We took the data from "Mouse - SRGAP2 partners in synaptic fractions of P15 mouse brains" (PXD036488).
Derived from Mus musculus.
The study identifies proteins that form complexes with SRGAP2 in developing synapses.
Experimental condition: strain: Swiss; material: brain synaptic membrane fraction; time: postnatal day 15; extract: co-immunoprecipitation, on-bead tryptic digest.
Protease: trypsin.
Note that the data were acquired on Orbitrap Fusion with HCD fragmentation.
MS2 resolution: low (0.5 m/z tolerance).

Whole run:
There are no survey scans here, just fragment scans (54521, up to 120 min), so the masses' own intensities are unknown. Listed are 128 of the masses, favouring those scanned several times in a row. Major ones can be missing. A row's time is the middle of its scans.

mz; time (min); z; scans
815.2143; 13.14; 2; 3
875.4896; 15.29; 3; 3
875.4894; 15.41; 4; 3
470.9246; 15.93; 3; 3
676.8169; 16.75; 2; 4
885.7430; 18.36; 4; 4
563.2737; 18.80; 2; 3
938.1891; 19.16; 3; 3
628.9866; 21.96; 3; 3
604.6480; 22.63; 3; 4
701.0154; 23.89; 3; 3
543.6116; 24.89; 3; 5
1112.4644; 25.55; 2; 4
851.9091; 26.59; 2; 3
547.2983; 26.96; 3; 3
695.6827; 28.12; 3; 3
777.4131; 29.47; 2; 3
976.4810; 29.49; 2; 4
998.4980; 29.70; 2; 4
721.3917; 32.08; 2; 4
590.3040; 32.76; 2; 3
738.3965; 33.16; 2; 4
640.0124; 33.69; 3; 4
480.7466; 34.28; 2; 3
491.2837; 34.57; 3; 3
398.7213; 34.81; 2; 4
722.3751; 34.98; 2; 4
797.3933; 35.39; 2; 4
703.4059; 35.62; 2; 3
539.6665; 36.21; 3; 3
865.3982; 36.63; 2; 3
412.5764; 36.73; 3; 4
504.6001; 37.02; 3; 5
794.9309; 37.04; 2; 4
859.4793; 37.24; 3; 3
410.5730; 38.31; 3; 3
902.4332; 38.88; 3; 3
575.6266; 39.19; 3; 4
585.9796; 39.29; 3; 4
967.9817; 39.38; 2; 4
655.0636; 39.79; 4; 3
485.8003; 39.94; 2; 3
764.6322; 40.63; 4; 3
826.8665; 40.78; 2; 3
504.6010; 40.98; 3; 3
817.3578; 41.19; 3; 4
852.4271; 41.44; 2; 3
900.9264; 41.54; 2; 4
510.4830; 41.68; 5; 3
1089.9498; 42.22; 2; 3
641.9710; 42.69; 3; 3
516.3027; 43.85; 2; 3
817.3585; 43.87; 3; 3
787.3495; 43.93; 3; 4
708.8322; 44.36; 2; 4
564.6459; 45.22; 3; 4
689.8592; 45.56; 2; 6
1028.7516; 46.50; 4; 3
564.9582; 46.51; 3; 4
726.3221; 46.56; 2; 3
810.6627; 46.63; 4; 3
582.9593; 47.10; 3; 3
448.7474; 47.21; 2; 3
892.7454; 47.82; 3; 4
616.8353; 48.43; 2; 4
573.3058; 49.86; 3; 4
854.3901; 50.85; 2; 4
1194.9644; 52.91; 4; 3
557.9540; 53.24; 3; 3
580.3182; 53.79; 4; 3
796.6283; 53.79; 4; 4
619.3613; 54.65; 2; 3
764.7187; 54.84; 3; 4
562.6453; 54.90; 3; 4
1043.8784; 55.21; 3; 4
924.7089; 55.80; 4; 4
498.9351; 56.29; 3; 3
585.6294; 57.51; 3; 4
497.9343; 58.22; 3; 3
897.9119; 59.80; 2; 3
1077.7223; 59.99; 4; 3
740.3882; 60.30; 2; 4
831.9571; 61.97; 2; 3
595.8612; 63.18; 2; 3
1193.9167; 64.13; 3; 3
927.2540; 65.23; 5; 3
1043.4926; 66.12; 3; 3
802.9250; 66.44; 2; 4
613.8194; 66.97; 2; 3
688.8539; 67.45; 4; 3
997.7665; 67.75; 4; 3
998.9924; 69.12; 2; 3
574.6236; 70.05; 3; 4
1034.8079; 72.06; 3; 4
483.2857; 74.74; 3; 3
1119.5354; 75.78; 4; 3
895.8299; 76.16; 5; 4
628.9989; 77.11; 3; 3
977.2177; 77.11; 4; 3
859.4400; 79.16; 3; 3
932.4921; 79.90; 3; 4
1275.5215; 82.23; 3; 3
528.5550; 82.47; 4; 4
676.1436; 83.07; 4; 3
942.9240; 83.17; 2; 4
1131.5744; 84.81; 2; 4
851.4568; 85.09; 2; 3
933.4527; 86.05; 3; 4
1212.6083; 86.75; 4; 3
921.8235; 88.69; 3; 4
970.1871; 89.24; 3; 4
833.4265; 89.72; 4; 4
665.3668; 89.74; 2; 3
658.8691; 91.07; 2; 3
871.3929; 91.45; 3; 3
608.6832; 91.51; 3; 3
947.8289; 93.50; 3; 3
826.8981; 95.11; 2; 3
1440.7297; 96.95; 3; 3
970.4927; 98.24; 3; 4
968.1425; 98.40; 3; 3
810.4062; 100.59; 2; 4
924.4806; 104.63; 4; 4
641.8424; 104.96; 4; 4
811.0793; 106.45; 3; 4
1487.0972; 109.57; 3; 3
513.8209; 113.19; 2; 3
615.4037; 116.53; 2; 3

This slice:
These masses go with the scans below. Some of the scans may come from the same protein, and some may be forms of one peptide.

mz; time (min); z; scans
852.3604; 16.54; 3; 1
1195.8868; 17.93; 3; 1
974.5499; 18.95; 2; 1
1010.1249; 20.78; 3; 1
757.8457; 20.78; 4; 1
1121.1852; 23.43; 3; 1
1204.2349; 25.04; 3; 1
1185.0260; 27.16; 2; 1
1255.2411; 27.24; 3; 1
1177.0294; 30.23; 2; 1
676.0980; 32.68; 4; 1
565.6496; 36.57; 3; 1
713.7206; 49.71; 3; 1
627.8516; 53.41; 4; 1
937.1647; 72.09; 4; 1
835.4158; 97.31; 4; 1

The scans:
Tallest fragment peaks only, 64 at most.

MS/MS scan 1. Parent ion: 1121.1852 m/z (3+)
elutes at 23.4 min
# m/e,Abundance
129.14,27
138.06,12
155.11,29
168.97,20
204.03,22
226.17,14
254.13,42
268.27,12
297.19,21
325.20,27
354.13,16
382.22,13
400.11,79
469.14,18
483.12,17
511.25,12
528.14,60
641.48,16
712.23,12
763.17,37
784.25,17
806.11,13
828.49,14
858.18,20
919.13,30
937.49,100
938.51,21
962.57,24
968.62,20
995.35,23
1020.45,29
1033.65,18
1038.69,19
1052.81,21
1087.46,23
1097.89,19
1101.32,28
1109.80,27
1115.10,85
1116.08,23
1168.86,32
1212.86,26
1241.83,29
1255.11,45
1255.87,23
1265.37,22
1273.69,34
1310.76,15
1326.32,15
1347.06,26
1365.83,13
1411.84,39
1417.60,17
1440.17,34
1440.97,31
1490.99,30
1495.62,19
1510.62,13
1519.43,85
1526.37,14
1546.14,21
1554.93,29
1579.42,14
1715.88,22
Peptide candidates: {"GPVAGTGEDSESSSKEESDSEEETPAQIKPVGK": 0.99}
Explained peaks:
mz,ion
937.49,y9
1115.10,precursor-H2O³⁺
1519.43,y29²⁺
400.11,y4
528.14,y5
254.13,b3
1411.84,y26²⁺
1440.17,y27²⁺
1490.99,y28²⁺
1020.45,b30³⁺ or y10-H2O
155.11,b2
1554.93,y30²⁺
325.20,b4
129.14,y1-H2O
1347.06,y25²⁺
1212.86,b24²⁺
1087.46,b12
204.03,y2
938.51,y9 isotope
297.19,a4
858.18,y16²⁺
1097.89,b22²⁺
1038.69,y10
1495.62,y14-NH3
1033.65,b21²⁺
1417.60,b28²⁺
483.12,b6
784.25,b9
354.13,a5
641.48,y6
226.17,a3
382.22,b5 or y4-H2O
511.25,y5-NH3

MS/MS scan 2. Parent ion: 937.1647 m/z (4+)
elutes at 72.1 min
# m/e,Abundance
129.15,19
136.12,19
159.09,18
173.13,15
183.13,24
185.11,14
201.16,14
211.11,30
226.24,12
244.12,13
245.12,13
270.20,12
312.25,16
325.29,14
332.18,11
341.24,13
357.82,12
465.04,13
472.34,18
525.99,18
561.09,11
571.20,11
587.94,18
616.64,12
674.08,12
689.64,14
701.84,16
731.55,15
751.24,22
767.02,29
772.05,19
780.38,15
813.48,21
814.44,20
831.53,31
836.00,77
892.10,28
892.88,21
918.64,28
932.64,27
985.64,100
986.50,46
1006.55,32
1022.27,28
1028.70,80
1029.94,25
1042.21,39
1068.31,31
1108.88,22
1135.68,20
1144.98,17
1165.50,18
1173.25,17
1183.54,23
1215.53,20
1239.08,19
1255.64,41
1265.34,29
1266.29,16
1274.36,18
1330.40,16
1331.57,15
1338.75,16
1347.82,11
Peptide candidates: {"QRSSEYSDDFDSDEIVSLGEFSDTSTDESLVRK via the M+2 peak": 0.90}
Explained peaks:
mz,ion
985.64,y18²⁺
1028.70,b18-H2O²⁺
836.00,y15²⁺
1042.21,y19²⁺
831.53,b14²⁺
1068.31,b9
1265.34,y23²⁺
767.02,b13²⁺
751.24,b6
1215.53,b10
1135.68,y10
136.12,imm. Y
129.15,y1-H2O
1338.75,y24²⁺
1330.40,b11
1331.57,b11 isotope
731.55,y6
571.20,b5-NH3

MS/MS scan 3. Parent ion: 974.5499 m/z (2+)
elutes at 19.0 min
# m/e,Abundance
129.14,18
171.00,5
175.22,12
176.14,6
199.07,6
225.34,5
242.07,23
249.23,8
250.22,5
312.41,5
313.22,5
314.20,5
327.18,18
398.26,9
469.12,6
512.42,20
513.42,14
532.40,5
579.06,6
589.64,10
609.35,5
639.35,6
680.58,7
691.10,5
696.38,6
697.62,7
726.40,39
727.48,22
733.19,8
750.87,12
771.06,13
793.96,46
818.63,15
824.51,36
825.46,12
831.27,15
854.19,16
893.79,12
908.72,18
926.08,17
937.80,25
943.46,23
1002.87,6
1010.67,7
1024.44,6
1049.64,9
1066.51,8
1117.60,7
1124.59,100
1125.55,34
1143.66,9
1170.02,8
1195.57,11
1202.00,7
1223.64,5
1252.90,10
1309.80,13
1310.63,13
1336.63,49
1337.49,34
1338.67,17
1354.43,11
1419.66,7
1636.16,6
Peptide candidates: {"AVAAPTKGKPPVPNSTVSAR": 0.90}
Explained peaks:
mz,ion
1124.59,y11
824.51,b9
1125.55,y11 isotope
242.07,b3
854.19,y17²⁺
818.63,y16²⁺
831.27,y8
1310.63,b14-H2O
1309.80,y13
175.22,y1
825.46,b9 isotope
1252.90,y12
1010.67,y10-NH3
1117.60,b12
1419.66,y14-H2O
696.38,b8
639.35,b7
171.00,b2

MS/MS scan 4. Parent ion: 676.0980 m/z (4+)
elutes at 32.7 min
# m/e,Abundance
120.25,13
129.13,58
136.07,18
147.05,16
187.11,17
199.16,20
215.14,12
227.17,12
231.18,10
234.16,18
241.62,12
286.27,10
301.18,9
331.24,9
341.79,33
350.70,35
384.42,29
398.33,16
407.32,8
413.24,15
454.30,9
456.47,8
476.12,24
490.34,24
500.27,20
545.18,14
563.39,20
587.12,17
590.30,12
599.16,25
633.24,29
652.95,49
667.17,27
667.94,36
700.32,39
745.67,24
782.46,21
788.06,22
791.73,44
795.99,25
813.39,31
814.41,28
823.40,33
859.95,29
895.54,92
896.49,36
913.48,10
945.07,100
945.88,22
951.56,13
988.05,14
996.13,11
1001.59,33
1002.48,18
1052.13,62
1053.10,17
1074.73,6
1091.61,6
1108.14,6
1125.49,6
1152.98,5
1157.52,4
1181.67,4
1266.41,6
Peptide candidates: {"RAGQSVTIVAQYRPEEYSRFESK": 0.99}
Explained peaks:
mz,ion
945.07,y15²⁺
895.54,y14²⁺
1052.13,y17²⁺
129.13,a1 or y1-H2O
700.32,b7
667.94,y16³⁺
350.70,b7²⁺
1001.59,y16²⁺
823.40,b21³⁺
813.39,b8
859.95,y13²⁺
599.16,b6
795.99,y12²⁺
500.27,b5
136.07,imm. Y
234.16,y2
147.05,y1
413.24,b4
120.25,imm. F
407.32,b8²⁺
1157.52,y9-NH3

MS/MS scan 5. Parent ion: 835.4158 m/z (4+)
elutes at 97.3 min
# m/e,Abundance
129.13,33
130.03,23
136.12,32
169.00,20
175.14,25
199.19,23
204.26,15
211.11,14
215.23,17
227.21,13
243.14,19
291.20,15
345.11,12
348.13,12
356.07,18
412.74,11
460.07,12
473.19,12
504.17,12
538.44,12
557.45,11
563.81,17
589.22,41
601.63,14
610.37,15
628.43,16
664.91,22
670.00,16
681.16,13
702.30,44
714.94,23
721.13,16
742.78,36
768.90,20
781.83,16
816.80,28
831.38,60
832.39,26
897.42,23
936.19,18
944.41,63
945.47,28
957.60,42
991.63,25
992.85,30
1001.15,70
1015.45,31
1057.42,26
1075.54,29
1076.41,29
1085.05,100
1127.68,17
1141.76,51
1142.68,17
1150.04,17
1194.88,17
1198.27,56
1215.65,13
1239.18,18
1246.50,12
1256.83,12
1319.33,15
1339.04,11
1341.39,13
Peptide candidates: {"GLQDAGPRRDTMADGAWDSPALLLELEDAVR": 0.99}
Explained peaks:
mz,ion
1085.05,b21²⁺
1001.15,b19²⁺
944.41,y8
831.38,y7
1198.27,b23²⁺
1141.76,b22²⁺
702.30,y6
957.60,b18²⁺
589.22,y5
742.78,b14²⁺
945.47,y8 isotope
832.39,y7 isotope
175.14,y1
1194.88,y22²⁺
670.00,y12²⁺
1319.33,b25²⁺
538.44,b16³⁺
345.11,y3
460.07,y4

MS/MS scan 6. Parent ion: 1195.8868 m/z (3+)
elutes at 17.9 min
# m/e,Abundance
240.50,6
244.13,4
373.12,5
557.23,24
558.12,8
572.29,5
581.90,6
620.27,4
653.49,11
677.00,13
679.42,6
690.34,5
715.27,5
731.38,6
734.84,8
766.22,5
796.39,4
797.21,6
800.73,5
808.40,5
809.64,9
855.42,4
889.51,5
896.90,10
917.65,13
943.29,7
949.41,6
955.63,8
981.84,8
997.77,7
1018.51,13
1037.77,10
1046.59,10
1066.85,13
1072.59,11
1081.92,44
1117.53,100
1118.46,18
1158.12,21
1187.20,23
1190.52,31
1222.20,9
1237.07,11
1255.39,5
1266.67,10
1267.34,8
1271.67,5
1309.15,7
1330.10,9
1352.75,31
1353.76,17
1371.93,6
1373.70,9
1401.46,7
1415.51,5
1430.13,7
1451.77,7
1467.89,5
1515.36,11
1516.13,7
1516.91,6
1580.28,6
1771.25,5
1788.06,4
Peptide candidates: {"TDRGKGHSGSSEESSDSEEEAAPAASAAQAKPALEK": 0.90}
Explained peaks:
mz,ion
1117.53,b22²⁺
1081.92,b21²⁺
1352.75,y14
557.23,y5
1353.76,y14 isotope
677.00,y14²⁺
1066.85,b33³⁺
917.65,b18²⁺
1237.07,b25²⁺
1515.36,b31²⁺
1037.77,b20-H2O²⁺ or b20-NH3²⁺
1046.59,b20²⁺
809.64,b16²⁺
955.63,y9
981.84,b19²⁺
1271.67,b26-H2O²⁺
373.12,b3

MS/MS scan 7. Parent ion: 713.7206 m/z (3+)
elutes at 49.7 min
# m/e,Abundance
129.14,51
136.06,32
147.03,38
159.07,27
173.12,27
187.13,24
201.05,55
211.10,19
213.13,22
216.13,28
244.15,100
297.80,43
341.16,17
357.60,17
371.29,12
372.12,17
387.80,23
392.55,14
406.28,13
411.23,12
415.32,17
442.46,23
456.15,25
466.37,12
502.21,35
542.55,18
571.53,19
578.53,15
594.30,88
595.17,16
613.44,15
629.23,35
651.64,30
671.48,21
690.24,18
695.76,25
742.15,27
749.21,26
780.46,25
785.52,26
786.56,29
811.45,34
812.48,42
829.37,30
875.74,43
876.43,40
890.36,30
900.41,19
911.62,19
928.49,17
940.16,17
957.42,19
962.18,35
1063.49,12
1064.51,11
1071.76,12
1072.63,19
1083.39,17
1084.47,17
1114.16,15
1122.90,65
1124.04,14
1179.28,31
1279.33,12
Peptide candidates: {"SQGDPKDRLSGPLAVEEVLK via the M+1 peak": 0.99}
Explained peaks:
mz,ion
594.30,b17³⁺
129.14,y1-H2O
875.74,y16²⁺
147.03,y1
962.18,y18²⁺
890.36,b17²⁺
216.13,b2
900.41,y8
571.53,y11²⁺ or b11²⁺
940.16,b18²⁺
1084.47,b10
341.16,y3-H2O
613.44,b6

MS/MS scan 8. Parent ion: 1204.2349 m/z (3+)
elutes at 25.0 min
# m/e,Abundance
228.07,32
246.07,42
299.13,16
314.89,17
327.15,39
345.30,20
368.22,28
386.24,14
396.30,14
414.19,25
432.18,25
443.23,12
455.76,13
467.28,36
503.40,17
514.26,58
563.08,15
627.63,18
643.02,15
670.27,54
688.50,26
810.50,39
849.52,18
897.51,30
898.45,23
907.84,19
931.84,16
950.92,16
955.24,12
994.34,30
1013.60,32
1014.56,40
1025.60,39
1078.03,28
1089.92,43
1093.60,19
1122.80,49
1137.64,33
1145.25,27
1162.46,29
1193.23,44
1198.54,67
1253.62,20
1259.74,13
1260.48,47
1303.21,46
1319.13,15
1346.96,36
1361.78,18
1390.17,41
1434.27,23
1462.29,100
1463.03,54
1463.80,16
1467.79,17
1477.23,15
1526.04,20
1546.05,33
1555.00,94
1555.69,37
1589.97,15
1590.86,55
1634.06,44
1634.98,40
Peptide candidates: {"SGTVSAGQGSSSSEDSSISSDETDVEVKSPAKPAQAK": 0.99}
Explained peaks:
mz,ion
1462.29,y29²⁺
1555.00,y31²⁺
1198.54,precursor-H2O³⁺
514.26,y5
670.27,b8-H2O
1122.80,y34³⁺
1303.21,y25²⁺
1634.06,y33²⁺
246.07,b3
1390.17,y27²⁺
1025.60,y10
327.15,b4-H2O
810.50,y8
1346.96,y26²⁺
1137.64,y22²⁺
228.07,b3-H2O
897.51,y9
994.34,y19²⁺
688.50,b8
414.19,b5-H2O
432.18,b5
1253.62,y12
345.30,b4
1526.04,y30²⁺
1093.60,b13
849.52,y16²⁺
627.63,y12²⁺
1467.79,y14
503.40,b6
950.92,y18²⁺
563.08,y11²⁺
1259.74,y24²⁺

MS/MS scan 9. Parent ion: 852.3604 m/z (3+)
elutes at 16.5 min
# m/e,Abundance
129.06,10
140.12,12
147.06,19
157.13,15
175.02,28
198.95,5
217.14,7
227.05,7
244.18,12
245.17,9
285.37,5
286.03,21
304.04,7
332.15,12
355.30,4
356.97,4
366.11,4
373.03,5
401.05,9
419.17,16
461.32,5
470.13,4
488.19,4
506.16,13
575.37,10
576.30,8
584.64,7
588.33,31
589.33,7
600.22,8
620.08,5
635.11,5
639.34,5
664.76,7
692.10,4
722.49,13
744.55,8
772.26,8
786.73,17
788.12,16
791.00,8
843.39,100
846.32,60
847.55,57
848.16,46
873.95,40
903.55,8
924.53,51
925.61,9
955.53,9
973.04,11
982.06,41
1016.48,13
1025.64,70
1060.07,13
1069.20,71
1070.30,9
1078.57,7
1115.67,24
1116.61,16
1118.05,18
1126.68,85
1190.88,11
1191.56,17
Peptide candidates: {"SSEDSSDTSSEDEEDAKRPQMPK": 0.99}
Explained peaks:
mz,ion
1126.68,y20²⁺
1069.20,y19²⁺
1025.64,y18²⁺
846.32,precursor-H2O³⁺
924.53,y16²⁺
982.06,y17²⁺
873.95,y15²⁺
175.02,b2
286.03,b3-H2O
147.06,y1
786.73,y13²⁺
419.17,b4
157.13,b2-H2O
1016.48,y18-H2O²⁺
1060.07,y19-H2O²⁺
722.49,y12²⁺
506.16,b5
244.18,y2
973.04,y17-H2O²⁺
1190.88,y21²⁺
129.06,y1-H2O
955.53,y8
401.05,b4-H2O
600.22,y5
227.05,y2-NH3
664.76,y11²⁺
304.04,b3
488.19,b5-H2O

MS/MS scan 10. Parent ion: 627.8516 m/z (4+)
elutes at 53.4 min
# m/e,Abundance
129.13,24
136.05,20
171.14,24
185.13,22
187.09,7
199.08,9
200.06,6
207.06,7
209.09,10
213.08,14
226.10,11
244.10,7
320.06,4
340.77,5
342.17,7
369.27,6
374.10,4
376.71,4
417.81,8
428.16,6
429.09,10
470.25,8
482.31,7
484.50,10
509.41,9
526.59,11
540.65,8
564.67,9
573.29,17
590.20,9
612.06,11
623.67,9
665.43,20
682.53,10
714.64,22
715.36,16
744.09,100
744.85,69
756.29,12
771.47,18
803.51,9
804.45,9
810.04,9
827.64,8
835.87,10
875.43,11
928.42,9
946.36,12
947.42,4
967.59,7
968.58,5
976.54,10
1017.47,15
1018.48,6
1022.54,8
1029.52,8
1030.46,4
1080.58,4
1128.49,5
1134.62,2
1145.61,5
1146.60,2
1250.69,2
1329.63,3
Peptide candidates: {"NKGEKPEALIVALQAANEDLRTK": 0.99}
Explained peaks:
mz,ion
129.13,y1-H2O
714.64,y13²⁺
665.43,y12²⁺
771.47,y14²⁺
573.29,y10²⁺
1017.47,y9
946.36,y8
756.29,y21³⁺
875.43,y7
226.10,b2-NH3
976.54,y18²⁺
429.09,b4
484.50,b9²⁺
682.53,b13²⁺
623.67,precursor-H2O⁴⁺
590.20,b11²⁺
928.42,y8-H2O or y17²⁺
509.41,y9²⁺
540.65,b10²⁺
1018.48,y9 isotope
1128.49,y10-NH3
1145.61,y10
947.42,y8 isotope
1080.58,b10
1329.63,y12
1146.60,y10 isotope
1250.69,b12

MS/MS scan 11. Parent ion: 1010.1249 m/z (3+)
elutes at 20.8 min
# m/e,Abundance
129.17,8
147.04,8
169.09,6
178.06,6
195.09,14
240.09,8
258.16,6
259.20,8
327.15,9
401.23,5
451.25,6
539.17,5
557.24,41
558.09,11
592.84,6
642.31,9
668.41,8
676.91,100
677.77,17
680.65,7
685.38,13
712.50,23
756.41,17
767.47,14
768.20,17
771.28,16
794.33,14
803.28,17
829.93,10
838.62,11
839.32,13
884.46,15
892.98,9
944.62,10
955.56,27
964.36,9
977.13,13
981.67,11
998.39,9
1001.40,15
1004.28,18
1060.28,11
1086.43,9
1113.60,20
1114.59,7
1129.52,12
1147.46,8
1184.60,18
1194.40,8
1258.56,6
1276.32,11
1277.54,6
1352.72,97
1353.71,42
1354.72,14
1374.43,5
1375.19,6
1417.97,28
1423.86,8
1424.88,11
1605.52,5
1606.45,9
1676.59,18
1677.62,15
Compared with scan 6, this peptide measures about 557.29 Da lighter. Recurring here: that scan's y5, y9, y14 and y14²⁺. Moved by the same mass, divided by the ion's charge: scan 6's b20²⁺ to 768.20 (b15²⁺ here), b21²⁺ to 803.28 (b16²⁺ here).
Peptide candidates: {"GHSGSSEESSDSEEEAAPAASAAQAKPALEK": 0.99}
Explained peaks:
mz,ion
676.91,y14²⁺
1352.72,y14
1353.71,y14 isotope
557.24,y5
1417.97,y29²⁺
955.56,y9
712.50,y15²⁺
1113.60,y11
1676.59,b17
1184.60,y12
1004.28,precursor-H2O³⁺
803.28,b16²⁺
756.41,y7
768.20,b15²⁺
771.28,b8
1677.62,b17 isotope
884.46,y8
195.09,b2
794.33,b16-H2O²⁺
685.38,y6
1129.52,y23²⁺
558.09,y5 isotope
1276.32,b13 or b27-H2O²⁺
1060.28,b11
829.93,b17-H2O²⁺
1086.43,y22²⁺
642.31,b7
1194.40,y24²⁺
668.41,y6-NH3
1423.86,y15
147.04,y1
129.17,y1-H2O
1147.46,b12
1114.59,y11 isotope
258.16,y2-H2O
592.84,y12²⁺
178.06,b2-NH3
539.17,y5-H2O
1374.43,y28²⁺
1605.52,b16

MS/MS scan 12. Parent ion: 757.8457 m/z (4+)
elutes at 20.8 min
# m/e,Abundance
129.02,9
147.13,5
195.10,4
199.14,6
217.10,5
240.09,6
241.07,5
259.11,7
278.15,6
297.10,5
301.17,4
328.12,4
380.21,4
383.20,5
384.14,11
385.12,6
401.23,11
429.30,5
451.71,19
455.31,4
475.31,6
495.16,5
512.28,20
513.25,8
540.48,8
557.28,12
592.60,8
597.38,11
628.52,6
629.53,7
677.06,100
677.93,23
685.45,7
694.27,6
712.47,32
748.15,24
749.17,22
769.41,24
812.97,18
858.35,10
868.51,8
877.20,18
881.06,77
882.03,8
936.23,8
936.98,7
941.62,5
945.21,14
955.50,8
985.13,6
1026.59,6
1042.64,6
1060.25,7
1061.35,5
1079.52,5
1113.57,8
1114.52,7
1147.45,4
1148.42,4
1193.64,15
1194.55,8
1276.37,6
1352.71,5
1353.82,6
Same neutral mass as scan 11, at another charge and at about the same time. Shared peaks include scan 11's y1, y5, y6, y9, y11, y14, y14²⁺ and y15²⁺.
Peptide candidates: {"GHSGSSEESSDSEEEAAPAASAAQAKPALEK": 0.99}
Explained peaks:
mz,ion
677.06,y14²⁺
881.06,b28³⁺
712.47,y15²⁺
748.15,y16²⁺
877.20,y18²⁺
945.21,b10
557.28,y5
858.35,b9
129.02,y1-H2O
955.50,y9
868.51,y26³⁺ or y18-NH3²⁺
1113.57,y11
685.45,y6
1060.25,b11
259.11,y2-NH3
1114.52,y11 isotope
1042.64,y21²⁺
1026.59,y10
1276.37,b13
1352.71,y14
495.16,b6-H2O
147.13,y1
1061.35,b11 isotope
941.62,y19²⁺
1147.45,b12

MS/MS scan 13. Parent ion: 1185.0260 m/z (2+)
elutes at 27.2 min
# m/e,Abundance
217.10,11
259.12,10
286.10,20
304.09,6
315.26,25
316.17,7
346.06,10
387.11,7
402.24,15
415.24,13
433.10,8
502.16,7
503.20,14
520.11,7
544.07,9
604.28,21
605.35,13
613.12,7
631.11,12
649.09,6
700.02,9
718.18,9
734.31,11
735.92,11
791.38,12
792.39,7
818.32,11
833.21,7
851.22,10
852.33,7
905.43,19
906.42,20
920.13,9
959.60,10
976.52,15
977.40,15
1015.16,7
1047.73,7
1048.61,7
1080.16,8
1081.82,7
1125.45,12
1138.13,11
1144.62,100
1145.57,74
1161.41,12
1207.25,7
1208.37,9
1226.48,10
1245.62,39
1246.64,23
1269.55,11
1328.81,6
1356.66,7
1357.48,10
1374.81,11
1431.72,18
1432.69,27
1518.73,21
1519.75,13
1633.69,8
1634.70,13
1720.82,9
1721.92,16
Peptide candidates: no peptide assigned

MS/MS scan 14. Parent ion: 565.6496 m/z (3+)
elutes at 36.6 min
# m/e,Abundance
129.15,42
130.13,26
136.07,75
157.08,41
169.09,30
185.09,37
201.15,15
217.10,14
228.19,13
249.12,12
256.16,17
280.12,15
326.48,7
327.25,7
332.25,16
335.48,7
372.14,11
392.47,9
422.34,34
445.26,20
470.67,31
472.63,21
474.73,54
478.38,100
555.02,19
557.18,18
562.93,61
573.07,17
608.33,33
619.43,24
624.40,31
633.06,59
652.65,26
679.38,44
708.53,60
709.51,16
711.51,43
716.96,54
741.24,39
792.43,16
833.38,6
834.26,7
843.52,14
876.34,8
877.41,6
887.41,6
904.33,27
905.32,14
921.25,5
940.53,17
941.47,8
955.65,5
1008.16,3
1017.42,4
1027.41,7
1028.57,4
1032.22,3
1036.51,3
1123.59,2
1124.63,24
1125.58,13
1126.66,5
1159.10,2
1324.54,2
Peptide candidates: {"GSEPSLPSPASKPISLK": 0.99}
Explained peaks:
mz,ion
562.93,y11²⁺
474.73,y14³⁺
711.51,y14²⁺
129.15,y1-H2O
422.34,y8²⁺
470.67,y9²⁺
619.43,y12²⁺
1124.63,y11
557.18,y5
940.53,y9
256.16,b3-H2O
843.52,y8
1125.58,y11 isotope
941.47,y9 isotope
834.26,b9-H2O
1027.41,y10
1028.57,y10 isotope

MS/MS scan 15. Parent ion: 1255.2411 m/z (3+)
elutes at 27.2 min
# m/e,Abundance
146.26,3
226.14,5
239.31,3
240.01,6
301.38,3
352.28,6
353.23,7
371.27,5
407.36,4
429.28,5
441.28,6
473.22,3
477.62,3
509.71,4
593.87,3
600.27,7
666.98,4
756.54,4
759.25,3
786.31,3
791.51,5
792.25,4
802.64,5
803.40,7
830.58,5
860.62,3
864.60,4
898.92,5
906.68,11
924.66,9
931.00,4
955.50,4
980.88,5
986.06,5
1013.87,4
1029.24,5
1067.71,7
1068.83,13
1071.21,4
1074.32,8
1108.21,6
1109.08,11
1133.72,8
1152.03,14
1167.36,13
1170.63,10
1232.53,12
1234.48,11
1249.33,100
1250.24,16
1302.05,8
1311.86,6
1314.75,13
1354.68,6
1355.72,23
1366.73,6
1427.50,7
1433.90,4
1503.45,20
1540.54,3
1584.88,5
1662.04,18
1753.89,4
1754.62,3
Peptide candidates: {"QQLAPGYPKAPGSSEDSSDTSSEDEEDAKRPQMPK via the M+1 peak": 0.90}
Explained peaks:
mz,ion
1249.33,precursor-H2O³⁺
1503.45,y28²⁺
1662.04,y31²⁺
1068.83,y19²⁺
1234.48,y22²⁺
924.66,y16²⁺
1133.72,b11-H2O
353.23,b3-NH3
240.01,b2-NH3
352.28,b3-H2O
441.28,b4
226.14,y2-H2O
830.58,y14²⁺
1584.88,y29²⁺
1753.89,y33²⁺

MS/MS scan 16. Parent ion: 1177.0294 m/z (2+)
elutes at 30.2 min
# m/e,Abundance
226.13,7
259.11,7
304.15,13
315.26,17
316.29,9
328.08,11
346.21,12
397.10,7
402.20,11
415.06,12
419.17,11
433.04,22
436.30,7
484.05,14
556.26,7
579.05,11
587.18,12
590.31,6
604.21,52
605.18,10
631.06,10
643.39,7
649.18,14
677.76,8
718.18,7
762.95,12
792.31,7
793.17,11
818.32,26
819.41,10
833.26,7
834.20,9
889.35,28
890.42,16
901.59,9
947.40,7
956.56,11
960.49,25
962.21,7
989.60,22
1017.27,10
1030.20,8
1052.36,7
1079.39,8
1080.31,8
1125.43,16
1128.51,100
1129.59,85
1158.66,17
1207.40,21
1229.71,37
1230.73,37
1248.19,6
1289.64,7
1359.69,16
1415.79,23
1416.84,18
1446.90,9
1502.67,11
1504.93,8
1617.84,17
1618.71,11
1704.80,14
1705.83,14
Peptide candidates: {"SSEESESDSGETPAAATLTTSPAK": 0.99}
Explained peaks:
mz,ion
1128.51,y12
1129.59,y12 isotope
604.21,y6
1229.71,y13
889.35,y9
818.32,y8
960.49,y10
1415.79,y15
433.04,b4
1207.40,b12-H2O
1416.84,y15 isotope
1617.84,y17
315.26,y3
890.42,y9 isotope
1705.83,y18 isotope
649.18,b6
1704.80,y18
304.15,b3
415.06,b4-H2O
587.18,y6-NH3
1502.67,y16
1618.71,y17 isotope
402.20,y4
819.41,y8 isotope
605.18,y6 isotope
631.06,b6-H2O
833.26,b8-H2O
718.18,b7-H2O

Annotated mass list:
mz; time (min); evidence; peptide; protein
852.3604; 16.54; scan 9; SSEDSSDTSSEDEEDAKRPQMPK; Tcof1
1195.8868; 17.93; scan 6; TDRGKGHSGSSEESSDSEEEAAPAASAAQAKPALEK; Tcof1
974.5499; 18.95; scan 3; AVAAPTKGKPPVPNSTVSAR; Tcof1
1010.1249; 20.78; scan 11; GHSGSSEESSDSEEEAAPAASAAQAKPALEK; Tcof1
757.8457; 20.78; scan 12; GHSGSSEESSDSEEEAAPAASAAQAKPALEK; Tcof1
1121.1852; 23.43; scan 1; GPVAGTGEDSESSSKEESDSEEETPAQIKPVGK; Tcof1
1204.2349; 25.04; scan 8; SGTVSAGQGSSSSEDSSISSDETDVEVKSPAKPAQAK; Tcof1
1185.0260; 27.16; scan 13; no label; -
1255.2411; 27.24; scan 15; QQLAPGYPKAPGSSEDSSDTSSEDEEDAKRPQMPK via the M+1 peak; a variant or close relative of Tcof1
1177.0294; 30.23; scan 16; SSEESESDSGETPAAATLTTSPAK; Tcof1
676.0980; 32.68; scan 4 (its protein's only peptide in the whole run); RAGQSVTIVAQYRPEEYSRFESK; Dlg3 (rests on one peptide)
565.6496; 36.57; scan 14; GSEPSLPSPASKPISLK; Mical3
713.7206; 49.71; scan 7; SQGDPKDRLSGPLAVEEVLK via the M+1 peak; Mical3
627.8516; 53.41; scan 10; NKGEKPEALIVALQAANEDLRTK; Jakmip2
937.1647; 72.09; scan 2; QRSSEYSDDFDSDEIVSLGEFSDTSTDESLVRK via the M+2 peak; Map9
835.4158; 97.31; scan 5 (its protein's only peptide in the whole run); GLQDAGPRRDTMADGAWDSPALLLELEDAVR; Nptxr (rests on one peptide)

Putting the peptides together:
- Scans 1, 3, 6, 8, 9, 11, 12, 15 and 16: 8 peptides of Treacle protein (Tcof1, O08784) or of its close relatives.
- Scans 7 and 14: 2 peptides of [F-actin]-monooxygenase MICAL3 (Mical3, Q8CJ19). These scans cover residues 1298-1317 and 1346-1362 of its 1993 residues.